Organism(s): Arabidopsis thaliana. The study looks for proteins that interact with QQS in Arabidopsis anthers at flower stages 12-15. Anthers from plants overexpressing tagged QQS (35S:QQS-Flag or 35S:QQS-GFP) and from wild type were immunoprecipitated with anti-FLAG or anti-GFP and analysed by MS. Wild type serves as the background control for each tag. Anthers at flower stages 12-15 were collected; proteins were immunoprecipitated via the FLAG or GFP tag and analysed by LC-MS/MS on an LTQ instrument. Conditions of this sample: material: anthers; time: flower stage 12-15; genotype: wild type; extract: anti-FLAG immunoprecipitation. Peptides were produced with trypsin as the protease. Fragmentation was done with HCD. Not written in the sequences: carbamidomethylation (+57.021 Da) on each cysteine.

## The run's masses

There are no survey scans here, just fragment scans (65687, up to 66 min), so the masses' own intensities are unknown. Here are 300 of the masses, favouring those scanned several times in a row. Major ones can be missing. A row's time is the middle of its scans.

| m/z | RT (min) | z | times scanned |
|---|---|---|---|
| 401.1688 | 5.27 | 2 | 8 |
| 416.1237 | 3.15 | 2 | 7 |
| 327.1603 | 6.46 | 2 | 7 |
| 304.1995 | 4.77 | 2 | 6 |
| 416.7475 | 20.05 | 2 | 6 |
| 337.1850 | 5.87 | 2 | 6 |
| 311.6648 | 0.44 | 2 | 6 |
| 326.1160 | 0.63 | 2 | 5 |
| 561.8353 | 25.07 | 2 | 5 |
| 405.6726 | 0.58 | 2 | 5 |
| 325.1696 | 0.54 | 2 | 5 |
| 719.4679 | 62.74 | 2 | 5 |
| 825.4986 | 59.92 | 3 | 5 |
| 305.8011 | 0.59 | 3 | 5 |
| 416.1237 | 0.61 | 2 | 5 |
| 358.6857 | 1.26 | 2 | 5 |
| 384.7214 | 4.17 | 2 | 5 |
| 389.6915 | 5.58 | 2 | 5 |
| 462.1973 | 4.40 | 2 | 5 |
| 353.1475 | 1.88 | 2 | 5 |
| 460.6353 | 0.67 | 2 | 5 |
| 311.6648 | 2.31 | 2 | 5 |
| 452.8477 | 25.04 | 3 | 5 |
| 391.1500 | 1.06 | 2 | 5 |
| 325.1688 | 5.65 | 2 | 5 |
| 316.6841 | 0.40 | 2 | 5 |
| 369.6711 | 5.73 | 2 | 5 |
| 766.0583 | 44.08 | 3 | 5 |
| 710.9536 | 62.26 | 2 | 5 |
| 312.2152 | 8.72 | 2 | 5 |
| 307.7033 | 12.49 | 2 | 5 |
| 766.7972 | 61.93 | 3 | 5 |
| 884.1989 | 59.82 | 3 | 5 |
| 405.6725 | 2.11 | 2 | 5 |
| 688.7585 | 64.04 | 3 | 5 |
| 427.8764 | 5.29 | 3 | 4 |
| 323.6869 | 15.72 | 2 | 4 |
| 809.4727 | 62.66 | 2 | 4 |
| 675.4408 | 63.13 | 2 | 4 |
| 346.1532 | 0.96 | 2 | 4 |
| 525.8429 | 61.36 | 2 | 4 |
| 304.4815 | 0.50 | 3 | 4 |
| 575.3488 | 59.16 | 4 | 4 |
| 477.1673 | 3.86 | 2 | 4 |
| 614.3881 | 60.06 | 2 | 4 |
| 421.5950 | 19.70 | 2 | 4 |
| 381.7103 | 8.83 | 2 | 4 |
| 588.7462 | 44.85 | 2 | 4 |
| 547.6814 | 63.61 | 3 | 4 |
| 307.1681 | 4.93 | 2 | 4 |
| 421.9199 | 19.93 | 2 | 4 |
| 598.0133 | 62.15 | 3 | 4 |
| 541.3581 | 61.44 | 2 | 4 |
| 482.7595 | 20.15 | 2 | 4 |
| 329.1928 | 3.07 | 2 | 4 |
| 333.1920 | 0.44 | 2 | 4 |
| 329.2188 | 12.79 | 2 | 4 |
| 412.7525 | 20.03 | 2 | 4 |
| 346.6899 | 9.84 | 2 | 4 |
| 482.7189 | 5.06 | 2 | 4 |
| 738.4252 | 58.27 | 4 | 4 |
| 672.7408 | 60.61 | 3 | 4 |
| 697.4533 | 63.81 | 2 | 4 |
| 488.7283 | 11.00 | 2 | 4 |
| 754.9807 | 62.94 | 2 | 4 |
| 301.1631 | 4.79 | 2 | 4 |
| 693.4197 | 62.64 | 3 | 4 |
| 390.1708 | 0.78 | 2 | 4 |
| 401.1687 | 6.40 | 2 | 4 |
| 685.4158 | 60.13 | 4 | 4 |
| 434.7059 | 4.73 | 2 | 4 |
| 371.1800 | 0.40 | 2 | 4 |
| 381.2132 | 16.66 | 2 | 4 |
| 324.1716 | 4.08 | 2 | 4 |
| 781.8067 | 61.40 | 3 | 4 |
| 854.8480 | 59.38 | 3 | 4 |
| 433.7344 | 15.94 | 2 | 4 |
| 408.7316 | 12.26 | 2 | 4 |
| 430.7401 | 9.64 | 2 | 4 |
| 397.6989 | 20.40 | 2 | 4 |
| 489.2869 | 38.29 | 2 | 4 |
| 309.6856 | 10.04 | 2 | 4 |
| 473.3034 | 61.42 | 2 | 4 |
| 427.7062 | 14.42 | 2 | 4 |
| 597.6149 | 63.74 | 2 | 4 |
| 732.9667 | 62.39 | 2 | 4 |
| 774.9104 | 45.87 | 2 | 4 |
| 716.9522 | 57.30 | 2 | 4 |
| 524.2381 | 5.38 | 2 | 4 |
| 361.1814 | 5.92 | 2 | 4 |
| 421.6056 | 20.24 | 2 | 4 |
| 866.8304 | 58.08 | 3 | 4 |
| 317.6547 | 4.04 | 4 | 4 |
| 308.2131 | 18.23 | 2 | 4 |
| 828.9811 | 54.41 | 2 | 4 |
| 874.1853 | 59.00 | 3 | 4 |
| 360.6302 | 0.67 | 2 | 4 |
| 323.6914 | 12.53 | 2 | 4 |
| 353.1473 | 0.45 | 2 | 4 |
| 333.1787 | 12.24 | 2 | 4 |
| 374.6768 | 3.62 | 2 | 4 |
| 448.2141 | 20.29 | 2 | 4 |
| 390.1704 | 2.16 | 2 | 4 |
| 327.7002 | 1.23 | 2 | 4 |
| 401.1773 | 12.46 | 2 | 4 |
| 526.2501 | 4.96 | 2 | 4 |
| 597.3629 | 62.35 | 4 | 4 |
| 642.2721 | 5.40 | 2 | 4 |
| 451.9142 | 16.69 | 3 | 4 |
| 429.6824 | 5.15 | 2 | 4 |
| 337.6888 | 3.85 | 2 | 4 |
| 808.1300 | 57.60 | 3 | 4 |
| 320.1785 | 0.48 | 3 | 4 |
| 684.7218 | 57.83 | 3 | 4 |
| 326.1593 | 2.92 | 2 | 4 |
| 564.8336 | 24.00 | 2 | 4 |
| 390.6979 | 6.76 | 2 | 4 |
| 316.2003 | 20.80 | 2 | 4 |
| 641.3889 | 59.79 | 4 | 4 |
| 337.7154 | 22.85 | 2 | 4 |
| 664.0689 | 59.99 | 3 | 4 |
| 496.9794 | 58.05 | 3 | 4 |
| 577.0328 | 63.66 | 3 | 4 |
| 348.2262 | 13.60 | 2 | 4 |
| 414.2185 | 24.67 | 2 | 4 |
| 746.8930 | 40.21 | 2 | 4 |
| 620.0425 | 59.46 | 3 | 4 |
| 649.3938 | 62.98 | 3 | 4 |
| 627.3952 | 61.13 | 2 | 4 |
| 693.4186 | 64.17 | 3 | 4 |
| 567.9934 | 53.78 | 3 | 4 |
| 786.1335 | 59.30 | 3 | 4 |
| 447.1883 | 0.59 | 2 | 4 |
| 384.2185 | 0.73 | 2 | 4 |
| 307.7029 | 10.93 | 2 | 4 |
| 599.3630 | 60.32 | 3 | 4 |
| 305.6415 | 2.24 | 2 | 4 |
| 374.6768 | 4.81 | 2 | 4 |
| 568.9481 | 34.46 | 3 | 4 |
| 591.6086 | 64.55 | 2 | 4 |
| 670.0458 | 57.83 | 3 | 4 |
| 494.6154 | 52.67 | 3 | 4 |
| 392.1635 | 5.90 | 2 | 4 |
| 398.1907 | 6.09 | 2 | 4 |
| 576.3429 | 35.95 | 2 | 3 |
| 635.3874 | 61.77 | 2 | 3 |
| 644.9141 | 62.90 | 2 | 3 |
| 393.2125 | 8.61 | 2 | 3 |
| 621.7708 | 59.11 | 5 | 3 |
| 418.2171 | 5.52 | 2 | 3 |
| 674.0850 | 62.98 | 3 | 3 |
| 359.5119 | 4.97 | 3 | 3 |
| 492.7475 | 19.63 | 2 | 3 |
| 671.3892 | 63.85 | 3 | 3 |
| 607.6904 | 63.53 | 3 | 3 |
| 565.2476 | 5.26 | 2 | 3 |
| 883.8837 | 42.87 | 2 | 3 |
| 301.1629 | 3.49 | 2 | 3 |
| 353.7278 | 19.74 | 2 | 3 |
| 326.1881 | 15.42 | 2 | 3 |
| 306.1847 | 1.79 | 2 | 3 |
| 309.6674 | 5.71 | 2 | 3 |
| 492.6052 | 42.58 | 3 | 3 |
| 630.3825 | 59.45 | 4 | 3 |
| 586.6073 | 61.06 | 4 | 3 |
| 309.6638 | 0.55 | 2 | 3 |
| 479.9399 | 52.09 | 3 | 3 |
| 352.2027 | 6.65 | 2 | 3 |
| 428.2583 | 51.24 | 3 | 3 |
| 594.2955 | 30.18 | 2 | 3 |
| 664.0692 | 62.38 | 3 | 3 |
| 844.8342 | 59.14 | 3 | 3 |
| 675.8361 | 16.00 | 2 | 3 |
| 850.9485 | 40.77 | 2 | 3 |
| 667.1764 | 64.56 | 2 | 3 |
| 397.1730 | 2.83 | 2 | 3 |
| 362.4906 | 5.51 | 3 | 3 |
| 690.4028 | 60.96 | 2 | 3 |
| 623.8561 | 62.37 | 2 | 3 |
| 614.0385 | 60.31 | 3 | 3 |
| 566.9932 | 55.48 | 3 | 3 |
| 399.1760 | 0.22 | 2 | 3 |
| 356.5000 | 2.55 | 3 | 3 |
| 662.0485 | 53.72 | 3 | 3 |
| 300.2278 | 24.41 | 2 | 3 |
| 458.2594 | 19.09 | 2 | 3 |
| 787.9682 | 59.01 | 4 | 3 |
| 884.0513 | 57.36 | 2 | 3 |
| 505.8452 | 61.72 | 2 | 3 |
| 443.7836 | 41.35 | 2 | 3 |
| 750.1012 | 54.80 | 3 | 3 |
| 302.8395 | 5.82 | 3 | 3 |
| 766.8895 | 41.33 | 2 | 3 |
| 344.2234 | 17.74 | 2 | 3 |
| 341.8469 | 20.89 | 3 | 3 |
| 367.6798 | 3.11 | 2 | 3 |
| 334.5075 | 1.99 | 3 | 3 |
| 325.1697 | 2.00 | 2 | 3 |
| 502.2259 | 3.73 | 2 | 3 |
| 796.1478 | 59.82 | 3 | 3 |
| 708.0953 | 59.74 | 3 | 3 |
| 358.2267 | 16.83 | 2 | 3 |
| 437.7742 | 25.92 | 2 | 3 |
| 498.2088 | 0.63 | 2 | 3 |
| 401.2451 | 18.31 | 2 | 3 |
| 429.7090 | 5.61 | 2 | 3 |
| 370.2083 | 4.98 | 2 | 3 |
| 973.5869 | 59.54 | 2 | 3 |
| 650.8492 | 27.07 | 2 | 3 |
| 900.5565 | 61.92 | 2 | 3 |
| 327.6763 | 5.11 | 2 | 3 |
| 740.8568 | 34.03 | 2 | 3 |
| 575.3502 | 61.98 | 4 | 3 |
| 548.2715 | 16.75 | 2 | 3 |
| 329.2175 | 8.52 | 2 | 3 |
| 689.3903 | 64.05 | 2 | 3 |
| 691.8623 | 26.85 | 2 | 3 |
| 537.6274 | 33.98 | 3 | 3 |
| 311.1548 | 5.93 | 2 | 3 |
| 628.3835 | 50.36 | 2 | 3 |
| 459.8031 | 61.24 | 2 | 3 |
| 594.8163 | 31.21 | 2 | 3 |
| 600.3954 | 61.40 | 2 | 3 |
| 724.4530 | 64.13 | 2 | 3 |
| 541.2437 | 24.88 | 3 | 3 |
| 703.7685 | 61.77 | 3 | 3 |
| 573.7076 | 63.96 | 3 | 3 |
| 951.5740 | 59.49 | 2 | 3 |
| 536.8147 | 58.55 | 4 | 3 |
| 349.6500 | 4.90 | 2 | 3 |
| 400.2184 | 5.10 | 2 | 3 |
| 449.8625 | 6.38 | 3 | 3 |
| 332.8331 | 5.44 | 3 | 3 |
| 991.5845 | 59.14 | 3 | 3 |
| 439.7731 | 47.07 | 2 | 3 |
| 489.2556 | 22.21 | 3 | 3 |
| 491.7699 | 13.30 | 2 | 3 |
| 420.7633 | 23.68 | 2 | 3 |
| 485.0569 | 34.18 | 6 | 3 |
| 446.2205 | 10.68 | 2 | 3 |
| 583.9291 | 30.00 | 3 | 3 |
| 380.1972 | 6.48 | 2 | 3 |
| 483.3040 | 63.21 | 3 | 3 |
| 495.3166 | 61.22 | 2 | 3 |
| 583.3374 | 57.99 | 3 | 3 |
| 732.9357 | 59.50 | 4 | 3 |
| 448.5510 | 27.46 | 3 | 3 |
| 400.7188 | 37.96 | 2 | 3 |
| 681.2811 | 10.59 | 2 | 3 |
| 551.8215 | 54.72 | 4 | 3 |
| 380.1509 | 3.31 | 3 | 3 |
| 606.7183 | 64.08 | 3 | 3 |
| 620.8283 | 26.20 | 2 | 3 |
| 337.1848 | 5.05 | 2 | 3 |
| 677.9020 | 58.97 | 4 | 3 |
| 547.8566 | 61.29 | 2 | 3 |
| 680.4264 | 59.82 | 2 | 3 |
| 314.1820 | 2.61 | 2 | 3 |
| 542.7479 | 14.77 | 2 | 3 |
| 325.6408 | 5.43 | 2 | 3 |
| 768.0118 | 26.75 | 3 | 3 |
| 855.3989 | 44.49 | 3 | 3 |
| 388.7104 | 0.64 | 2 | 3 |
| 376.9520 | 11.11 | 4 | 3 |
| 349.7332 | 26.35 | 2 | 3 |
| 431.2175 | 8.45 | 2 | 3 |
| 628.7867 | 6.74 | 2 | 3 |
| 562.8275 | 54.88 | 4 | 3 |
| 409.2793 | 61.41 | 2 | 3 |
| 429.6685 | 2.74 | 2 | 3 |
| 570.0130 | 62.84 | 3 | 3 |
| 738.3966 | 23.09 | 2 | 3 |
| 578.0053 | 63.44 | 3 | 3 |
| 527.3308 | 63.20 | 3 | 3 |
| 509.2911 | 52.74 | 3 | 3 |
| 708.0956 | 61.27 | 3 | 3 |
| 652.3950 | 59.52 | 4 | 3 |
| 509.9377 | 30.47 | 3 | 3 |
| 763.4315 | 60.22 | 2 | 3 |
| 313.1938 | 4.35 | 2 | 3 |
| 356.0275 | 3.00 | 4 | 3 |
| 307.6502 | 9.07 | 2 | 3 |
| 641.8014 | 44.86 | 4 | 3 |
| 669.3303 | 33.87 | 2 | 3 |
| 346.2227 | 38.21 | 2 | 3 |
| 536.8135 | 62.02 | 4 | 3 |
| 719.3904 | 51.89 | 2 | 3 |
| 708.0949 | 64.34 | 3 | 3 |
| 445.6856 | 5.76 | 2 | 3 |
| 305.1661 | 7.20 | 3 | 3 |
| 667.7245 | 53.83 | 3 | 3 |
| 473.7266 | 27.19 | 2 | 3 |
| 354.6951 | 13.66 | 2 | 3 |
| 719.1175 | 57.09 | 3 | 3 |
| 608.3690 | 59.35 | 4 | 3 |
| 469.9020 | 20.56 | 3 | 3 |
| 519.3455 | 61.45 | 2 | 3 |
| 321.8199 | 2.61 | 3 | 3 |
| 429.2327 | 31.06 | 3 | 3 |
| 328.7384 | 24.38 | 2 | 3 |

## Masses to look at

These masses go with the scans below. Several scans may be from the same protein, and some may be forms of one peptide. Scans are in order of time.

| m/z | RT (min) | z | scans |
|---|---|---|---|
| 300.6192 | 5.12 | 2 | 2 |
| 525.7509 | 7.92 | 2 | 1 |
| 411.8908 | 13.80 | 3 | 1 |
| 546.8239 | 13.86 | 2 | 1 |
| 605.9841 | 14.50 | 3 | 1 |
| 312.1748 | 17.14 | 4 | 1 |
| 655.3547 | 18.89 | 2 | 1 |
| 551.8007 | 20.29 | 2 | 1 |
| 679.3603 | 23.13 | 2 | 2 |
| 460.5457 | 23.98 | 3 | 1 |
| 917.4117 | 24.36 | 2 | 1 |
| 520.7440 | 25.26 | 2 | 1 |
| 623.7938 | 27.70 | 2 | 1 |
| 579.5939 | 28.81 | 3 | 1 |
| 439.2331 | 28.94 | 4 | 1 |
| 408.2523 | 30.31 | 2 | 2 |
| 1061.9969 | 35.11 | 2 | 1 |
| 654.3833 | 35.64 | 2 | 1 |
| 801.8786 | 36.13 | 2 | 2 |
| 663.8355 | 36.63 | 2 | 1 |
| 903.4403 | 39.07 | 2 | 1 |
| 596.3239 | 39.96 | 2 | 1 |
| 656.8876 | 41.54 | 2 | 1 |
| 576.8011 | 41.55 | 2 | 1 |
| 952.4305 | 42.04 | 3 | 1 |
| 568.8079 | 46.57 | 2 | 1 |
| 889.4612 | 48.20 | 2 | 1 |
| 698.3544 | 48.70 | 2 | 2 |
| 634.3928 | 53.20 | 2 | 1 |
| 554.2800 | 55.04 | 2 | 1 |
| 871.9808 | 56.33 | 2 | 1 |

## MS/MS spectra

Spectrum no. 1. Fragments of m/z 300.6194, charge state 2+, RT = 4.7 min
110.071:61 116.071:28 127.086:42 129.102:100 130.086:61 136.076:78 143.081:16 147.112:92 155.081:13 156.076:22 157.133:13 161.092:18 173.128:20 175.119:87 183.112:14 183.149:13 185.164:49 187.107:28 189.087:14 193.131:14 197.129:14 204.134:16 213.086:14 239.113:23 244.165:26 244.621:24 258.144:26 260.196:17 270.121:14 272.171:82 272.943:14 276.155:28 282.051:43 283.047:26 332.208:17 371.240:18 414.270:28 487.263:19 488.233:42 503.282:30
Explained peaks: nothing assigned
Rank 1: no confident match

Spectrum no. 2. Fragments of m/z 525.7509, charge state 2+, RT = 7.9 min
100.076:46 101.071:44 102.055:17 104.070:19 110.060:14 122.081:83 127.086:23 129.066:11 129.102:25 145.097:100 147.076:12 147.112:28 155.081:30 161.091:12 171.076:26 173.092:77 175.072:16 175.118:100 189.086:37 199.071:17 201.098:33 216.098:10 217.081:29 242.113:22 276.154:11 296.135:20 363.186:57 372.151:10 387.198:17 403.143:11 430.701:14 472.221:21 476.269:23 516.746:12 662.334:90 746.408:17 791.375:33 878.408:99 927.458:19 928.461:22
Explained peaks: 147.112 y1+ +K, 276.154 y2+ +E, 363.186 y3+ +S, 476.269 y4+ +I, 662.334 y6+ +GE, 791.375 y7+ +E, 878.408 y8+ +S, 173.092 b2+ +AT, 129.102 y1-H2O+, 430.701 y8-H2O++, 155.081 b2-H2O+, 242.113 b3-H2O+, 145.097 a2+, 516.746 precursor-H2O++, 161.091 int. TS-CO, 171.076 int. TS-H2O, 189.086 int. TS, 199.071 int. SE-H2O, 217.081 int. SE, 403.143 int. SEGE, 102.055 imm E
Rank 1: ATSEGEISEK, probability 99%
Source protein: Calvin cycle protein CP12-1, chloroplastic (CP12-1, O22914)

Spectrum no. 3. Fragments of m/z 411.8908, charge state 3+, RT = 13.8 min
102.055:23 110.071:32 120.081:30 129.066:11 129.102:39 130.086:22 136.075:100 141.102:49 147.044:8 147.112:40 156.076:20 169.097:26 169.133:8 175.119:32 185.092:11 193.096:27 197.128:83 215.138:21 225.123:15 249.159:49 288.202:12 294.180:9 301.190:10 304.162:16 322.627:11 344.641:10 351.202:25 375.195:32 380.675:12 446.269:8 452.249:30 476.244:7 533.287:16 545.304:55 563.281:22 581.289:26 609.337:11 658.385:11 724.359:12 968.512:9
Explained peaks: 147.112 y1+ +K, 968.512 y8+, 533.287 y9++ +P, 169.097 b2+ +PA, 129.102 y1-H2O+, 130.086 y1-NH3+, 476.244 y8-NH3++, 141.102 a2+, 102.055 imm E, 110.071 imm H
Rank 1: PAPSENLHIQK, probability 70%
Source protein: hypothetical protein (AXX17_At1g17890, A0A178W6J0), if the peptide is right

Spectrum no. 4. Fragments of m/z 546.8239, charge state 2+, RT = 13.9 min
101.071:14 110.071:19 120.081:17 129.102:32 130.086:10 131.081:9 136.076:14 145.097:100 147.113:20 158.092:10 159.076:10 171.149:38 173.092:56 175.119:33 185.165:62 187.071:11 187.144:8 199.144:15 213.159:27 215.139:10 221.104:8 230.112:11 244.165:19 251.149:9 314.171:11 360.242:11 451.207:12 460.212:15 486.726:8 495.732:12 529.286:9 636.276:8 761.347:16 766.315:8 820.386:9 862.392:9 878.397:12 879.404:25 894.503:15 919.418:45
Explained peaks: nothing assigned
Rank 1: unidentified

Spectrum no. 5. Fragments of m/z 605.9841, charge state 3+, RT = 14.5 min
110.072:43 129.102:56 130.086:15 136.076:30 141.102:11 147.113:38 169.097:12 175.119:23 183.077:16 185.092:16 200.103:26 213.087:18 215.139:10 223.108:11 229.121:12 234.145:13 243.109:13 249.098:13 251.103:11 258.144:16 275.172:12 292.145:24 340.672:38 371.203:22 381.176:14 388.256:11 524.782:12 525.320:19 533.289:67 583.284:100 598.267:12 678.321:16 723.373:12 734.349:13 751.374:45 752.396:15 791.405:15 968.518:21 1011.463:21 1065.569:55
Explained peaks: 147.113 y1+ +K, 275.172 y2+ +Q, 388.256 y3+ +I, 525.320 y4+ +H, 968.518 y8+, 1065.569 y9+ +P, 533.289 y9++, 723.373 y13++, 371.203 b3+ +KNQ, 583.284 b5+ +PD, 292.145 b5++, 340.672 b6++ +P, 751.374 b7+ +A, 129.102 y1-H2O+, 130.086 y1-NH3+, 258.144 y2-NH3+, 734.349 b7-NH3+, 141.102 int. PA-CO, 169.097 int. PA, 185.092 int. PS, 213.087 int. PD, 243.109 int. NQ, 381.176 int. PDPA, 678.321 int. PSENLH, 110.072 imm H
Rank 1: KNQPDPAPSENLHIQK, probability 99%
Source protein: hypothetical protein (AXX17_At1g17890, A0A178W6J0)

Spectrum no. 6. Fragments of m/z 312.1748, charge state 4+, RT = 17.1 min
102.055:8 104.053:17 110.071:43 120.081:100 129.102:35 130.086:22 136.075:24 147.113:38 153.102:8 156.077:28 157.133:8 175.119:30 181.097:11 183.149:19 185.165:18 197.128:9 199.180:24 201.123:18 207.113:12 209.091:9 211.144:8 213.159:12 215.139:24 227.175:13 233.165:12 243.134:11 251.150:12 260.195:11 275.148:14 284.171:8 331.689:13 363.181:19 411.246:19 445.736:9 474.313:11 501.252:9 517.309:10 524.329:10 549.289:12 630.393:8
Explained peaks: 147.113 y1+ +K, 284.171 y2+ +H, 549.289 y4+ +HQ, 275.148 y4++, 331.689 y5++ +L, 445.736 y7++ +PM, 227.175 b2+ +LL, 129.102 y1-H2O+, 130.086 y1-NH3+, 501.252 y8-H2O++, 199.180 a2+, 102.055 imm E, 104.053 imm M, 110.071 imm H
Rank 1: LLEPMLHQHK, probability 99%
Source protein: Protein RETICULATA-RELATED 4, chloroplastic (RER4, Q94CJ5)

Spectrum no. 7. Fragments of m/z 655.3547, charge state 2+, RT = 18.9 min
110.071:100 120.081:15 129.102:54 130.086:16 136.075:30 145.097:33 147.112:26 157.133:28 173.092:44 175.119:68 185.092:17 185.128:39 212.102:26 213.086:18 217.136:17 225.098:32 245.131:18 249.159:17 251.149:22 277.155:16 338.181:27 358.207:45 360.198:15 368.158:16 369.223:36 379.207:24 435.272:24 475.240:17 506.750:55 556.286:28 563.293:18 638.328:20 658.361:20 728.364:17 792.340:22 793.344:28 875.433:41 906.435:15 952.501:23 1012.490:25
Explained peaks: 147.112 y1+ +K, 358.207 y3+ +PN, 728.364 y6+ +QQN, 875.433 y7+ +F, 1012.490 y8+ +H, 506.750 y8++, 563.293 y9++ +L, 185.128 b2+ +AL, 435.272 b4+ +LH, 952.501 b8+, 129.102 y1-H2O+, 130.086 y1-NH3+, 157.133 a2+, 212.102 int. NP, 251.149 int. LH, 110.071 imm H, 120.081 imm F
Rank 1: ALLHFQQNPNK, probability 99%
Source protein: Germin-like protein subfamily 2 member 3 (GLP8, P93000)

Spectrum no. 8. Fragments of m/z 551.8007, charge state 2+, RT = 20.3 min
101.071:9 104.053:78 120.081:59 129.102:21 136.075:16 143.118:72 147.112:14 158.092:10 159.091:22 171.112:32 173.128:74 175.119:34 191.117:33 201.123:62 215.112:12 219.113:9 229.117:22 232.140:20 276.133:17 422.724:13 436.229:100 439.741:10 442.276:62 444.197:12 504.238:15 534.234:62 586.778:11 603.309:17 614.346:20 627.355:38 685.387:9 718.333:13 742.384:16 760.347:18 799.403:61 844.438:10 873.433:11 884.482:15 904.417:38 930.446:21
Explained peaks: 147.112 y1+ +K, 614.346 y5+, 685.387 y6+ +A, 884.482 y9+ +GAA, 219.113 b2+ +AF, 276.133 b3+ +G, 129.102 y1-H2O+, 191.117 a2+, 101.071 imm Q, 120.081 imm F
Rank 1: AFGAAAPEIQK, probability 90%
Source protein: Germin-like protein subfamily 2 member 3 (GLP8, P93000)

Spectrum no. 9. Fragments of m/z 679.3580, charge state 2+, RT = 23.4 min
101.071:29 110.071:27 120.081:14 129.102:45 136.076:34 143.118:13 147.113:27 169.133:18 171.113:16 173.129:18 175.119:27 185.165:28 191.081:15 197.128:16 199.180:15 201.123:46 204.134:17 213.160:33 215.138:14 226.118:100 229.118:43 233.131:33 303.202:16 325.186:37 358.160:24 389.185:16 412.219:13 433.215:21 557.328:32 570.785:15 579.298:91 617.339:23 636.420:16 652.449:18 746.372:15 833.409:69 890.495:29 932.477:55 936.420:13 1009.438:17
Explained peaks: 175.119 y1+ +R, 433.215 y4+ +SNG, 617.339 y6+ +AL, 746.372 y7+ +E, 833.409 y8+ +S, 932.477 y9+ +V, 579.298 y11++ +PQ, 201.123 b2+ +IS, 570.785 y11-NH3++, 173.129 a2+, 325.186 int. PQV, 412.219 int. SPQV, 101.071 imm Q
Rank 1: ISPQVSEALSNGR, probability 99%
Source protein: Pseudouridine-5'-phosphate glycosidase (PUMY, Q84K35)

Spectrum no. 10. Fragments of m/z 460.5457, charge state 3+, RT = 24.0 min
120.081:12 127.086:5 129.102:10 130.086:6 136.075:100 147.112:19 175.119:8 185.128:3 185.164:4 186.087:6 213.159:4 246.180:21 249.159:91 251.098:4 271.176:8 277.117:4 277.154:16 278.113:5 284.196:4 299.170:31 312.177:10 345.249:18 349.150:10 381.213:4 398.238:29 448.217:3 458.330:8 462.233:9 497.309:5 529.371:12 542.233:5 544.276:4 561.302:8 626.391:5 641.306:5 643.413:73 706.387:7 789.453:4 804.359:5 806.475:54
Explained peaks: 175.119 y1+ +R, 312.177 y2+ +H, 542.233 y4+ +DD, 641.306 y5+ +V, 804.359 y6+ +Y, 120.081 imm F, 136.075 imm Y
Rank 1: IGEFEYVDDHR, probability 75%
Source protein: Small ribosomal subunit protein uS8z/uS8w (RPS15AA, P42798) (or a close relative), if the peptide is right

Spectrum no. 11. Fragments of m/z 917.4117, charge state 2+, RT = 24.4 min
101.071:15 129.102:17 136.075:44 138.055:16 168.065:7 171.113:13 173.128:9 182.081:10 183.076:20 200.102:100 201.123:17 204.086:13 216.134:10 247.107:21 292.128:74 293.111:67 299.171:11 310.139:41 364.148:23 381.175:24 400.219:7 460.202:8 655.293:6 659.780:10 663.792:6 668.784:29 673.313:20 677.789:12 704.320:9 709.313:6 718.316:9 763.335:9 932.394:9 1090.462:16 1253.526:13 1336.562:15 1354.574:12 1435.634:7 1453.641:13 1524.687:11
Explained peaks: 182.081 y1+ +Y, 310.139 y2+ +Q, 381.175 y3+ +A, 216.134 b2+ +SK, 460.202 b4+ +ED, 673.313 b7+ +GGV, 932.394 b10+ +GSD, 1090.462 b12+ +SA, 1253.526 b13+ +Y, 1354.574 b14+ +T, 677.789 b14++, 1453.641 b15+ +V, 1524.687 b16+ +A, 292.128 y2-H2O+, 293.111 y2-NH3+, 364.148 y3-NH3+, 1336.562 b14-H2O+, 668.784 b14-H2O++, 1435.634 b15-H2O+, 718.316 b15-H2O++, 171.113 int. VA, 173.128 int. TV-CO, 200.102 int. AQ, 201.123 int. TV, 299.171 int. VAQ, 400.219 int. TVAQ, 101.071 imm Q, 136.075 imm Y
Rank 1: SKEDGGVGSDSAYTVAQY, probability 99%
Source protein: hypothetical protein (AXX17_At1g17890, A0A178W6J0)

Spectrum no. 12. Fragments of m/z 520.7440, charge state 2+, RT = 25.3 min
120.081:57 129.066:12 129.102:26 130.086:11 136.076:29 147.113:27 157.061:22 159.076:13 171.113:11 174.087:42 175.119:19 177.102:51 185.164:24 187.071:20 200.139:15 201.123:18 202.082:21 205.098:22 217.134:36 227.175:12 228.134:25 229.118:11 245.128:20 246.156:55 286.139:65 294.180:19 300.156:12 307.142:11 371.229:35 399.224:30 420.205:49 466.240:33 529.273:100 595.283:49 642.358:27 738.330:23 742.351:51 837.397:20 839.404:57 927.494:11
Explained peaks: 175.119 y1+ +R, 466.240 y4+ +FSG, 595.283 y5+ +E, 742.351 y6+ +F, 839.404 y7+ +P, 420.205 y7++, 202.082 b2+ +NS, 174.087 a2+, 120.081 imm F
Rank 1: NSPFEFSGR, probability 99%
Source protein: hypothetical protein (AXX17_At1g17890, A0A178W6J0)

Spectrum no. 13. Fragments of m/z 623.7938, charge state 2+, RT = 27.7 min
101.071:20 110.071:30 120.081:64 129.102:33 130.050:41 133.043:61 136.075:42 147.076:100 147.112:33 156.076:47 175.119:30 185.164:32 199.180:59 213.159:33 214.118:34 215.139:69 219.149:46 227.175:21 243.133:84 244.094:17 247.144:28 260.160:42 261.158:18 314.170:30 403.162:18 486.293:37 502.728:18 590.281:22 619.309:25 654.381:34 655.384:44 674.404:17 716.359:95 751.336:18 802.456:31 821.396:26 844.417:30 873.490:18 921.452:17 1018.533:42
Explained peaks: 156.076 y1+ +H, 844.417 y7+, 502.728 y8++ +C, 243.133 b2+ +IE, 403.162 b3+ +C, 215.139 a2+, 590.281 int. PSYEL, 110.071 imm H, 133.043 imm C(cam), 136.075 imm Y
Rank 1: IECPSYELVH, probability 50%
Source protein: hypothetical protein (AXX17_At1g17890, A0A178W6J0), if the peptide is right

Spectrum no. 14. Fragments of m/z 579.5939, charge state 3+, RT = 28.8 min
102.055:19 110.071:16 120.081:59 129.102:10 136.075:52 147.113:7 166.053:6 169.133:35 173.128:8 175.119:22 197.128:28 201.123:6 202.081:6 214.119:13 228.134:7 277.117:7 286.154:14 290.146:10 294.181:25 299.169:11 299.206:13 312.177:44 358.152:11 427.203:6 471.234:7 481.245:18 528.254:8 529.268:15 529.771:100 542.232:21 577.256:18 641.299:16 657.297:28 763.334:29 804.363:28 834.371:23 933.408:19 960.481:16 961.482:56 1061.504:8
Explained peaks: 175.119 y1+ +R, 312.177 y2+ +H, 427.203 y3+ +D, 542.232 y4+ +D, 641.299 y5+ +V, 358.152 b3+ +HGY, 471.234 b4+ +I, 528.254 b5+ +G, 657.297 b6+ +E, 804.363 b7+ +F, 933.408 b8+ +E, 763.334 y12-NH3++, 277.117 int. EF, 102.055 imm E, 110.071 imm H, 120.081 imm F, 136.075 imm Y
Rank 1: HGYIGEFEYVDDHR, probability 99%
Source protein: Small ribosomal subunit protein uS8z/uS8w (RPS15AA, P42798) (or a close relative)

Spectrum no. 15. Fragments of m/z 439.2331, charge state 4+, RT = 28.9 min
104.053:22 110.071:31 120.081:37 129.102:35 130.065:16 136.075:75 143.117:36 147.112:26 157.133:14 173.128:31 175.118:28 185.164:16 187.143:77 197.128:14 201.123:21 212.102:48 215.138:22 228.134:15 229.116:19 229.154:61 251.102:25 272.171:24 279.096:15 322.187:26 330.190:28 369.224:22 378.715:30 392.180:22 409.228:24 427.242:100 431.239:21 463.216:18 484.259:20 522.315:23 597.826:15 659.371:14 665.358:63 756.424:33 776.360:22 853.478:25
Explained peaks: 175.118 y1+ +R, 272.171 y2+ +P, 409.228 y3+ +H, 522.315 y4+ +L, 659.371 y5+ +H, 330.190 y5++, 756.424 y6+ +P, 378.715 y6++, 853.478 y7+ +P, 427.242 y7++, 484.259 y8++ +N, 597.826 y11++ +GGL, 431.239 y12+++ +P, 229.116 b2+ +ID, 392.180 b3+ +Y, 463.216 b4+ +A, 201.123 a2+, 212.102 int. NP, 228.134 int. LN, 251.102 int. DY-CO, 279.096 int. DY, 110.071 imm H, 136.075 imm Y
Rank 1: IDYAPGGLNPPHLHPR, probability 99%
Source protein: Germin-like protein subfamily 2 member 3 (GLP8, P93000)

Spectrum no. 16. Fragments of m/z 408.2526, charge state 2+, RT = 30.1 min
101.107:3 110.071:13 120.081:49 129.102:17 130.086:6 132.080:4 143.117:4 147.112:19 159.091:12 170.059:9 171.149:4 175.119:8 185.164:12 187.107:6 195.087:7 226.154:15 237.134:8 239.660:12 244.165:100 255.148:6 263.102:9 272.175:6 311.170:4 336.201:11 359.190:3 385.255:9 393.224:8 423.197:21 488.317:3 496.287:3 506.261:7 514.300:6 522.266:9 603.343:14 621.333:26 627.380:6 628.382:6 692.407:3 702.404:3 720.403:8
Explained peaks: 175.119 y1+ +R, 488.317 y4+ +LSL, 603.343 y5+ +D, 702.404 y6+ +V, 185.164 a2+
Rank 1: LVDLSLR, probability 50% or LVDLLSR, probability 20% or LVLDSLR, probability 5%

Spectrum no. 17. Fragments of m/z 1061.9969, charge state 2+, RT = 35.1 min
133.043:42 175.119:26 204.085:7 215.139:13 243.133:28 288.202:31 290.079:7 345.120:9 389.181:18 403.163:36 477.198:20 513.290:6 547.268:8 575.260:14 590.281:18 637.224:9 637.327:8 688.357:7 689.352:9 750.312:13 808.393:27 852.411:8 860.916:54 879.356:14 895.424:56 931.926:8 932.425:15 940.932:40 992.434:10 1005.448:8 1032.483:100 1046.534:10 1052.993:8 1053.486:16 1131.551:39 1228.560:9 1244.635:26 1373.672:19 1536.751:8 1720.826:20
Explained peaks: 175.119 y1+ +R, 288.202 y2+ +I, 637.327 y5+ +GYE, 808.393 y7+ +GN, 895.424 y8+ +S, 1032.483 y9+ +H, 1131.551 y10+ +V, 1244.635 y11+ +L, 1373.672 y12+ +E, 1536.751 y13+ +Y, 1720.826 y15+ +PS, 860.916 y15++, 940.932 y16++ +C, 1005.448 y17++ +E, 243.133 b2+ +IE, 403.163 b3+ +C, 750.312 b6+ +PSY, 879.356 b7+ +E, 992.434 b8+ +L, 1228.560 b10+ +VH, 931.926 y16-H2O++, 932.425 y16-NH3++, 215.139 a2+, 1052.993 precursor-H2O++, 1053.486 precursor-NH3++, 290.079 int. EC, 345.120 int. CPS, 477.198 int. PSYE, 590.281 int. PSYEL, 689.352 int. PSYELV, 133.043 imm C(cam)
Rank 1: IECPSYELVHSGNGYEIR, probability 99%
Source protein: hypothetical protein (AXX17_At1g17890, A0A178W6J0)

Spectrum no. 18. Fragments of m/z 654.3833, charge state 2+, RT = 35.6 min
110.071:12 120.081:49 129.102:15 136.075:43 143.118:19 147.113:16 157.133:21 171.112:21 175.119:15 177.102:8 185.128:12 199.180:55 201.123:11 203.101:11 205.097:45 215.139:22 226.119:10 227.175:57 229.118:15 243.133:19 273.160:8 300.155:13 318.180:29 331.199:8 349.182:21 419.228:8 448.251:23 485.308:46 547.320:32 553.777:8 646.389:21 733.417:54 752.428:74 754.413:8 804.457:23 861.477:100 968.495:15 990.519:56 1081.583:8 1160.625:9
Explained peaks: 147.113 y1+ +K, 331.199 y3+ +PS, 752.428 y7+, 968.495 y9+ +TD, 1081.583 y10+ +L, 227.175 b2+ +IL, 129.102 y1-H2O+, 199.180 a2+
Rank 1: ILLTDPPLNPSK, probability 90%
Source protein: Actin-related protein 2 (ARP2, Q9LSD6)
Apparently also in the isolation window: FGLEGASVVVSSR [z=2] - 175.119 y1+, 205.097 b2+, 318.180 b3+, 349.182 y3+, 448.251 y4+, 547.320 y5+, 646.389 y6+, 733.417 y7+, 804.457 y8+, 861.477 y9+, 990.519 y10+, 1160.625 y12+

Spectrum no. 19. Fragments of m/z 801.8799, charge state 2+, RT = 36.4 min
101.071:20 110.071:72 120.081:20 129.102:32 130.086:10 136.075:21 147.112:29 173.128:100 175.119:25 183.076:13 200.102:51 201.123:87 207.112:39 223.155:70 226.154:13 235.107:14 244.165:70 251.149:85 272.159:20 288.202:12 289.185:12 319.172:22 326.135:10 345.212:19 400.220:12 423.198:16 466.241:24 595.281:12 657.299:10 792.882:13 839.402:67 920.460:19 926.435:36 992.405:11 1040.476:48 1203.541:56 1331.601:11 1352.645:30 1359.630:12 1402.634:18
Relative to scan 12, the neutral mass is about 562.27 Da heavier. The peaks in common include scan 12's y1+, y4+, y5+ and y7+.
Explained peaks: 175.119 y1+ +R, 319.172 y3+ +SG, 466.241 y4+ +F, 595.281 y5+ +E, 839.402 y7+ +PF, 926.435 y8+ +S, 1040.476 y9+ +N, 1203.541 y10+ +Y, 1331.601 y11+ +Q, 1402.634 y12+ +A, 201.123 b2+ +TV, 272.159 b3+ +A, 400.220 b4+ +Q, 657.299 y11-H2O++, 173.128 a2+, 244.165 a3+, 200.102 int. AQ, 207.112 int. FS-CO, 235.107 int. FS, 101.071 imm Q, 120.081 imm F, 136.075 imm Y
Rank 1: TVAQYNSPFEFSGR, probability 99%
Source protein: hypothetical protein (AXX17_At1g17890, A0A178W6J0)

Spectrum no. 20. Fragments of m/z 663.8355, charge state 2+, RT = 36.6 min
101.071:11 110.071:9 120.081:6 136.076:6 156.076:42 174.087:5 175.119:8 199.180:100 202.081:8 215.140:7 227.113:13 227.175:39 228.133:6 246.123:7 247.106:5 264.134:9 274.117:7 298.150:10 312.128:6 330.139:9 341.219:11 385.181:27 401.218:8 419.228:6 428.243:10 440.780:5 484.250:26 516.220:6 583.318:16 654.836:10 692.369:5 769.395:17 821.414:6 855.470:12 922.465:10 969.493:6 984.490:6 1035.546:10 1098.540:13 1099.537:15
Explained peaks: 175.119 y1+ +R, 692.369 y5+, 821.414 y6+ +E, 922.465 y7+ +T, 1035.546 y8+ +L, 274.117 b2-H2O+, 101.071 a1+, 264.134 a2+, 654.836 precursor-H2O++, 120.081 imm F, 136.076 imm Y
Rank 1: QYLTEEQIFR, probability 99%
Source protein: Glucose-6-phosphate 1-dehydrogenase 1, chloroplastic (G6PD1, Q43727)

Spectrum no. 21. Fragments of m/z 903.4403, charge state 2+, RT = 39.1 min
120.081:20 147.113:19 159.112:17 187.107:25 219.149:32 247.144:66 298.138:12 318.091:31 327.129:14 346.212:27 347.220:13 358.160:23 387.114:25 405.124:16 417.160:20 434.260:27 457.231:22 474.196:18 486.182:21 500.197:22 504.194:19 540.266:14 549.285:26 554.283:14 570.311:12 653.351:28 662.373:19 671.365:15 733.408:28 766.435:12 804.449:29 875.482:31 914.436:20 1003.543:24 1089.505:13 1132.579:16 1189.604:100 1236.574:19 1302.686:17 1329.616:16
Explained peaks: 147.113 y1+ +K, 434.260 y4+ +SSL, 549.285 y5+ +D, 662.373 y6+ +L, 733.408 y7+ +A, 804.449 y8+ +A, 875.482 y9+ +A, 1003.543 y10+ +Q, 1132.579 y11+ +E, 1189.604 y12+ +G, 1302.686 y13+ +I, 187.107 b2+ +VS, 417.160 b4+ +DD, 504.194 b5+ +S, 486.182 b5-H2O+, 159.112 a2+, 318.091 int. SDD, 405.124 int. SDDS
Rank 1: VSDDSIGEQAAALDSSLK, probability 99%
Source protein: hypothetical protein (AXX17_At1g17890, A0A178W6J0)

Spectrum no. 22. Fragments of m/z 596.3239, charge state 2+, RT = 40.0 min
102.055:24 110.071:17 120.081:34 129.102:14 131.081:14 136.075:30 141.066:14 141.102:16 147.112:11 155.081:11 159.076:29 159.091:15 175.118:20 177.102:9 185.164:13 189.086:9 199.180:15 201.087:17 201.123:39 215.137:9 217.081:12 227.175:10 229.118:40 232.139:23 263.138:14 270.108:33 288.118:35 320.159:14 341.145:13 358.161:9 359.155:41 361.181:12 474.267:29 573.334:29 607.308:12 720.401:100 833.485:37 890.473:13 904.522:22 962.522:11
Explained peaks: 175.118 y1+ +R, 232.139 y2+ +G, 361.181 y3+ +E, 474.267 y4+ +L, 573.334 y5+ +V, 720.401 y6+ +F, 833.485 y7+ +I, 904.522 y8+ +A, 159.076 b2+ +AS, 288.118 b3+ +E, 359.155 b4+ +A, 141.066 b2-H2O+, 270.108 b3-H2O+, 341.145 b4-H2O+, 131.081 a2+, 189.086 int. SE-CO, 201.087 int. EA, 217.081 int. SE, 102.055 imm E, 120.081 imm F
Rank 1: ASEAIFVLEGR, probability 99%
Source protein: Germin-like protein subfamily 2 member 3 (GLP8, P93000)

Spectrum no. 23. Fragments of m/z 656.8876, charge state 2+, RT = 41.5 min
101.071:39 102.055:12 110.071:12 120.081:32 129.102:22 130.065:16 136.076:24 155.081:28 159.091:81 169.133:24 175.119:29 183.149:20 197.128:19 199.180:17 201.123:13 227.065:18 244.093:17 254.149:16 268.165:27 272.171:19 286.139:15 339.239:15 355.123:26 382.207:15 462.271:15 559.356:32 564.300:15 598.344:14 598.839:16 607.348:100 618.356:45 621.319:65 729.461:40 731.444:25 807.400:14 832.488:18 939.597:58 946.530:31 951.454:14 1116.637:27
Explained peaks: 175.119 y1+ +R, 462.271 y4+ +SIS, 618.356 y6+ +GV, 731.444 y7+ +L, 832.488 y8+ +T, 946.530 y9+ +N, 1116.637 y11+ +GL, 607.348 y12++ +P, 197.128 b2+ +VP, 254.149 b3+ +G, 598.344 y12-H2O++, 598.839 y12-NH3++, 169.133 a2+, 268.165 int. PGL, 382.207 int. PGLN
Rank 1: VPGLNTLGVSISR, probability 90%
Source protein: Germin-like protein subfamily 2 member 3 (GLP8, P93000)

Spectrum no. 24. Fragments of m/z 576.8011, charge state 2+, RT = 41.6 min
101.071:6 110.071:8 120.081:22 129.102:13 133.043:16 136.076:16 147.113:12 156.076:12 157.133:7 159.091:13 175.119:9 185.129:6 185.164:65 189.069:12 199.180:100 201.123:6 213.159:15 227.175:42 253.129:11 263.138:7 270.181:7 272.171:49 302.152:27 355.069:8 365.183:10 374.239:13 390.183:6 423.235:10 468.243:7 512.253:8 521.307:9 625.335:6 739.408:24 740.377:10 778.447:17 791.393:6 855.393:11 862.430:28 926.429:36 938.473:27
Explained peaks: 147.113 y1+ +K, 365.183 y3+ +M(ox)A, 512.253 y4+ +F, 625.335 y5+ +L, 855.393 y7+ +DD, 926.429 y8+ +A, 227.175 b2+ +LL, 129.102 y1-H2O+, 201.123 y2-NH3+, 791.393 y7-CH4SO+, 862.430 y8-CH4SO+, 199.180 a2+, 120.081 imm F
Rank 1: LLADDLFM(ox)AK, probability 99%
Source protein: Protein RETICULATA-RELATED 4, chloroplastic (RER4, Q94CJ5)
Apparently also in the isolation window: VICGSLFGGLK [z=2] - 213.159 b2+, 374.239 y4+, 521.307 y5+, 778.447 y8+, 938.473 y9+

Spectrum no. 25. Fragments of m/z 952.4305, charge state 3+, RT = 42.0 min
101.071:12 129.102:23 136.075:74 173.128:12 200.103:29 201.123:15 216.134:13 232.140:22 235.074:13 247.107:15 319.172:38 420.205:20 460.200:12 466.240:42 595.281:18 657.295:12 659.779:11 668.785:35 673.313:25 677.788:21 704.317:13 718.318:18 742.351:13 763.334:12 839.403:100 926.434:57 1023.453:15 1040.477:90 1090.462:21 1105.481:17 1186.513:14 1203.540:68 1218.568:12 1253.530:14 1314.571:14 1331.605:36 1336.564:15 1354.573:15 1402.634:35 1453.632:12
Against scan 11, this peptide measures about 1021.46 Da heavier. Shared peaks include scan 11's b2+, b4+, b7+, b12+, b13+, b14+, b14++ and b15+. Moved by the same mass: that scan's y1+ to 1203.540 (y10+ here), y2+ to 1331.605 (y11+ here), y3+ to 1402.634 (y12+ here).
Explained peaks: 232.140 y2+ +GR, 319.172 y3+ +S, 466.240 y4+ +F, 595.281 y5+ +E, 742.351 y6+ +F, 839.403 y7+ +P, 420.205 y7++, 926.434 y8+ +S, 1040.477 y9+ +N, 1203.540 y10+ +Y, 1331.605 y11+ +Q, 1402.634 y12+ +A, 216.134 b2+ +SK, 460.200 b4+ +ED, 673.313 b7+ +GGV, 1090.462 b12+, 1253.530 b13+ +Y, 1354.573 b14+ +T, 677.788 b14++, 1453.632 b15+ +V, 1023.453 y9-NH3+, 1186.513 y10-NH3+, 1314.571 y11-NH3+, 657.295 y11-H2O++, 1336.564 b14-H2O+, 668.785 b14-H2O++, 718.318 b15-H2O++, 173.128 int. TV-CO, 200.103 int. AQ, 201.123 int. TV, 101.071 imm Q, 136.075 imm Y
Rank 1: SKEDGGVGSDSAYTVAQYNSPFEFSGR, probability 99%
Source protein: hypothetical protein (AXX17_At1g17890, A0A178W6J0)

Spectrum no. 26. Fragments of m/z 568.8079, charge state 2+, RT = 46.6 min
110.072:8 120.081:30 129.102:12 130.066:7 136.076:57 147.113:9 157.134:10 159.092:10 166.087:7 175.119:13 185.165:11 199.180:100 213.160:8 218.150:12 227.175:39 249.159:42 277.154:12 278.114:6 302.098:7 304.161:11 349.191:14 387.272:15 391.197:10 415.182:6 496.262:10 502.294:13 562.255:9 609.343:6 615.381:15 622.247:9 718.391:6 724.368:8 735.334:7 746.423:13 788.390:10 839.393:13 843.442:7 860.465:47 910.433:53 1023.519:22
Compared with scan 24, this peptide measures about 15.99 Da lighter. Shared peaks include scan 24's b2+ and y1+. Shifted by that mass: scan 24's y3+ to 349.191, y4+ to 496.262, y5+ to 609.343, y7+ to 839.393, y8+ to 910.433.
Explained peaks: 147.113 y1+ +K, 218.150 y2+ +A, 349.191 y3+ +M, 496.262 y4+ +F, 609.343 y5+ +L, 724.368 y6+ +D, 839.393 y7+ +D, 910.433 y8+ +A, 1023.519 y9+ +L, 227.175 b2+ +LL, 129.102 y1-H2O+, 199.180 a2+, 302.098 int. ADD, 415.182 int. LADD, 120.081 imm F
Rank 1: LLADDLFMAK, probability 99%
Source protein: Protein RETICULATA-RELATED 4, chloroplastic (RER4, Q94CJ5)

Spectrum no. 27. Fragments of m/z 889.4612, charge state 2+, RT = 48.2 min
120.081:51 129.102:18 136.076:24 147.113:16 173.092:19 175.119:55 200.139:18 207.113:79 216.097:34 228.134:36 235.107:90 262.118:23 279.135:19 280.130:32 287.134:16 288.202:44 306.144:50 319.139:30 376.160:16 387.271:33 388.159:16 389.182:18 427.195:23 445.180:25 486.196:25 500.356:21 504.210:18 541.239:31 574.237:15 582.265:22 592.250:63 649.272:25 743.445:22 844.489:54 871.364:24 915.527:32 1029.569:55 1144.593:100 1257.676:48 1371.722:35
Explained peaks: 175.119 y1+ +R, 288.202 y2+ +I, 387.271 y3+ +V, 500.356 y4+ +L, 743.445 y6+ +NE, 844.489 y7+ +T, 915.527 y8+ +A, 1029.569 y9+ +N, 1144.593 y10+ +D, 1257.676 y11+ +L, 1371.722 y12+ +N, 235.107 b2+ +SF, 306.144 b3+ +A, 389.182 b4-H2O+, 504.210 b5-NH3+, 207.113 a2+, 173.092 int. AT, 200.139 int. NL-CO, 216.097 int. TN, 228.134 int. NL, 287.134 int. ATN, 120.081 imm F
Rank 1: SFATNLDNATNELVIR, probability 99%
Source protein: Glucose-6-phosphate 1-dehydrogenase 1, chloroplastic (G6PD1, Q43727)

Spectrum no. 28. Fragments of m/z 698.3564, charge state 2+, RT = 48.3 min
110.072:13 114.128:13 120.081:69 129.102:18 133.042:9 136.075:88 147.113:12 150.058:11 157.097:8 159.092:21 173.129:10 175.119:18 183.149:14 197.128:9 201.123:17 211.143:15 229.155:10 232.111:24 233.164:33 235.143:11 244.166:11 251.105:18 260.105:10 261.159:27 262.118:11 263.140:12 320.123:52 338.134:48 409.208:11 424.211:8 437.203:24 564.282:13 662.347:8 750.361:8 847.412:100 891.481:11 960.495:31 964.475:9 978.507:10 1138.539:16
Explained peaks: 147.113 y1+ +K, 244.166 y2+ +P, 261.159 b2+ +LF, 129.102 y1-H2O+, 233.164 a2+, 120.081 imm F
Rank 1: LFEFNGELMAPK, probability 30%
Source protein: Auxin response factor 2 (ARF2, Q94JM3), if the peptide is right

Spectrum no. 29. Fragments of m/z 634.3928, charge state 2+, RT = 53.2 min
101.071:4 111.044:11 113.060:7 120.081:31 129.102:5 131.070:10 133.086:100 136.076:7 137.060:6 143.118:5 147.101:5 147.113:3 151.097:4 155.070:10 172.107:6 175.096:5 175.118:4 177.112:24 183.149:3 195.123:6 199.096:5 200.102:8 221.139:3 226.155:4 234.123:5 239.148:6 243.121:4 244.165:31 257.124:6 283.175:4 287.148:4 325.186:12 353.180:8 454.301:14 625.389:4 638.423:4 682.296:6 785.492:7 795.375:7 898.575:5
Explained peaks: 147.113 y1+ +K, 244.165 y2+ +P, 454.301 y4+ +PI, 638.423 y6+ +AI, 785.492 y7+ +F, 898.575 y8+ +L, 200.102 b2+ +QA, 257.124 b3+ +G, 129.102 y1-H2O+, 226.155 y2-H2O+, 353.180 b4-NH3+, 101.071 a1+, 172.107 a2+, 625.389 precursor-H2O++, 120.081 imm F
Rank 1: QAGILFAIPIPK, probability 99%
Source protein: Pseudouridine-5'-phosphate glycosidase (PUMY, Q84K35)

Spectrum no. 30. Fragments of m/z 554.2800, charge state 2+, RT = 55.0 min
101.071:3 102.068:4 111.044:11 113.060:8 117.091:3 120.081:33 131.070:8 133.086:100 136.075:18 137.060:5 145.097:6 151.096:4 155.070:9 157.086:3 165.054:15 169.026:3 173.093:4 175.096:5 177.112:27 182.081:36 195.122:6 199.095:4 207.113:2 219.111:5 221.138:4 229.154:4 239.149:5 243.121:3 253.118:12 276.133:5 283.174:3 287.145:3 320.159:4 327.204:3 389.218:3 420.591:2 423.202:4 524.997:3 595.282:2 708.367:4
Explained peaks: 182.081 y1+ +Y, 253.118 y2+ +A, 173.093 b2+ +TA, 320.159 b3+ +F, 595.282 b5+ +FQ, 708.367 b6+ +L, 145.097 a2+, 389.218 int. FQL, 423.202 int. FFQ, 101.071 imm Q, 120.081 imm F, 136.075 imm Y
Rank 1: TAFFQLFAY, probability 99%
Source protein: hypothetical protein (AXX17_At1g17890, A0A178W6J0)

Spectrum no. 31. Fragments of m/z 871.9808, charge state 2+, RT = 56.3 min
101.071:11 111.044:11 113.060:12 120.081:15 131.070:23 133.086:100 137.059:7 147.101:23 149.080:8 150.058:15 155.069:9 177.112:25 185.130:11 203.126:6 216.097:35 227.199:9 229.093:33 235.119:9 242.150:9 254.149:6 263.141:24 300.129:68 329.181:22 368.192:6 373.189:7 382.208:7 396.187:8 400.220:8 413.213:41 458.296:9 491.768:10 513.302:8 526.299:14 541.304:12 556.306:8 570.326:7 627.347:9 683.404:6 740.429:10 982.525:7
Explained peaks: 150.058 y1+ +M, 263.141 y2+ +L, 229.093 b2+ +NN, 300.129 b3+ +A, 413.213 b4+ +L, 526.299 b5+ +I, 982.525 b10+, 373.189 y3-H2O+, 396.187 b4-NH3+, 242.150 int. AVA, 329.181 int. SQI, 400.220 int. SQIA, 101.071 imm Q
Rank 1: NNALIGSQIAVALSQLM, probability 90%
Source protein: Pseudouridine-5'-phosphate glycosidase (PUMY, Q84K35)

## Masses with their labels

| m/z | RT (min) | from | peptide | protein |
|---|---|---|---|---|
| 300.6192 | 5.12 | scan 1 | unassigned | - |
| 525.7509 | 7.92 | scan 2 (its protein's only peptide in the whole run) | ATSEGEISEK | CP12-1 (rests on one peptide) |
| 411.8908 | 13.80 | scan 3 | PAPSENLHIQK (uncertain) | hypothetical protein (A0A178W6J0), if the peptide is right |
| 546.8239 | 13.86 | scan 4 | unassigned | - |
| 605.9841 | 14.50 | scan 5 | KNQPDPAPSENLHIQK | hypothetical protein (A0A178W6J0) |
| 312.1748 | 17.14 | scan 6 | LLEPMLHQHK | RER4 |
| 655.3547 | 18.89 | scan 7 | ALLHFQQNPNK | GLP8 |
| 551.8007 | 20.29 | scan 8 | AFGAAAPEIQK | GLP8 |
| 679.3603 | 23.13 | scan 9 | ISPQVSEALSNGR | PUMY |
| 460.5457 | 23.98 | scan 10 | IGEFEYVDDHR (uncertain) | RPS15AA (or a close relative), if the peptide is right |
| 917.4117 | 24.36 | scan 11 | SKEDGGVGSDSAYTVAQY | hypothetical protein (A0A178W6J0) |
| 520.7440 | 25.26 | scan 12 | NSPFEFSGR | hypothetical protein (A0A178W6J0) |
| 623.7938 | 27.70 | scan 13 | IECPSYELVH (only a guess) | hypothetical protein (A0A178W6J0), if the peptide is right |
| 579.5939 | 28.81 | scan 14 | HGYIGEFEYVDDHR | RPS15AA (or a close relative) |
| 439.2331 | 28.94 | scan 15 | IDYAPGGLNPPHLHPR | GLP8 |
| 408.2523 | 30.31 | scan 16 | LVDLSLR (only a guess) | - |
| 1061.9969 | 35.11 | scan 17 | IECPSYELVHSGNGYEIR | hypothetical protein (A0A178W6J0) |
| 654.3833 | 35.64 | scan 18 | ILLTDPPLNPSK | ARP2 |
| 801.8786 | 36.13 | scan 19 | TVAQYNSPFEFSGR | hypothetical protein (A0A178W6J0) |
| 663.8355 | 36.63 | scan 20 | QYLTEEQIFR | G6PD1 |
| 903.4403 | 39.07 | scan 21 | VSDDSIGEQAAALDSSLK | hypothetical protein (A0A178W6J0) |
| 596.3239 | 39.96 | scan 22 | ASEAIFVLEGR | GLP8 |
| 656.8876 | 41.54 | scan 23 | VPGLNTLGVSISR | GLP8 |
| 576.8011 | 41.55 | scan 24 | LLADDLFM(ox)AK | RER4 |
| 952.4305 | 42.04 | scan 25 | SKEDGGVGSDSAYTVAQYNSPFEFSGR | hypothetical protein (A0A178W6J0) |
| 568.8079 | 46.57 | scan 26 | LLADDLFMAK | RER4 |
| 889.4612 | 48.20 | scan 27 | SFATNLDNATNELVIR | G6PD1 |
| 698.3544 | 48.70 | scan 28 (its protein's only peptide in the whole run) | LFEFNGELMAPK (only a guess) | ARF2, if the peptide is right (rests on one peptide) |
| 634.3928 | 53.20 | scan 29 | QAGILFAIPIPK | PUMY |
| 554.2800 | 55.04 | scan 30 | TAFFQLFAY | hypothetical protein (A0A178W6J0) |
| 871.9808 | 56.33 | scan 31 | NNALIGSQIAVALSQLM | PUMY |

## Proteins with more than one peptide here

- Scans 5, 11, 12, 17, 19, 21, 25 and 30: 8 peptides of hypothetical protein (AXX17_At1g17890, A0A178W6J0). These scans cover residues 45-62, 86-94, 136-151, 166-183 and 194-220 of its 232 residues. Scans 3 and 13 may belong here too.
- Scans 6, 24 and 26: 2 peptides of Protein RETICULATA-RELATED 4, chloroplastic (RER4, Q94CJ5). These scans cover residues 162-171 and 342-351 of its 386 residues.
- Scans 7, 8, 15, 22 and 23: 5 peptides of Germin-like protein subfamily 2 member 3 (GLP8, P93000). These scans cover residues 85-124, 152-162 and 200-210 of its 219 residues.
- Scans 9, 29 and 31: 3 peptides of Pseudouridine-5'-phosphate glycosidase (PUMY, Q84K35). These scans cover residues 32-44, 247-258 and 314-330 of its 330 residues.
- Scans 20 and 27: 2 peptides of Glucose-6-phosphate 1-dehydrogenase 1, chloroplastic (G6PD1, Q43727). These scans cover residues 252-261 and 446-461 of its 576 residues.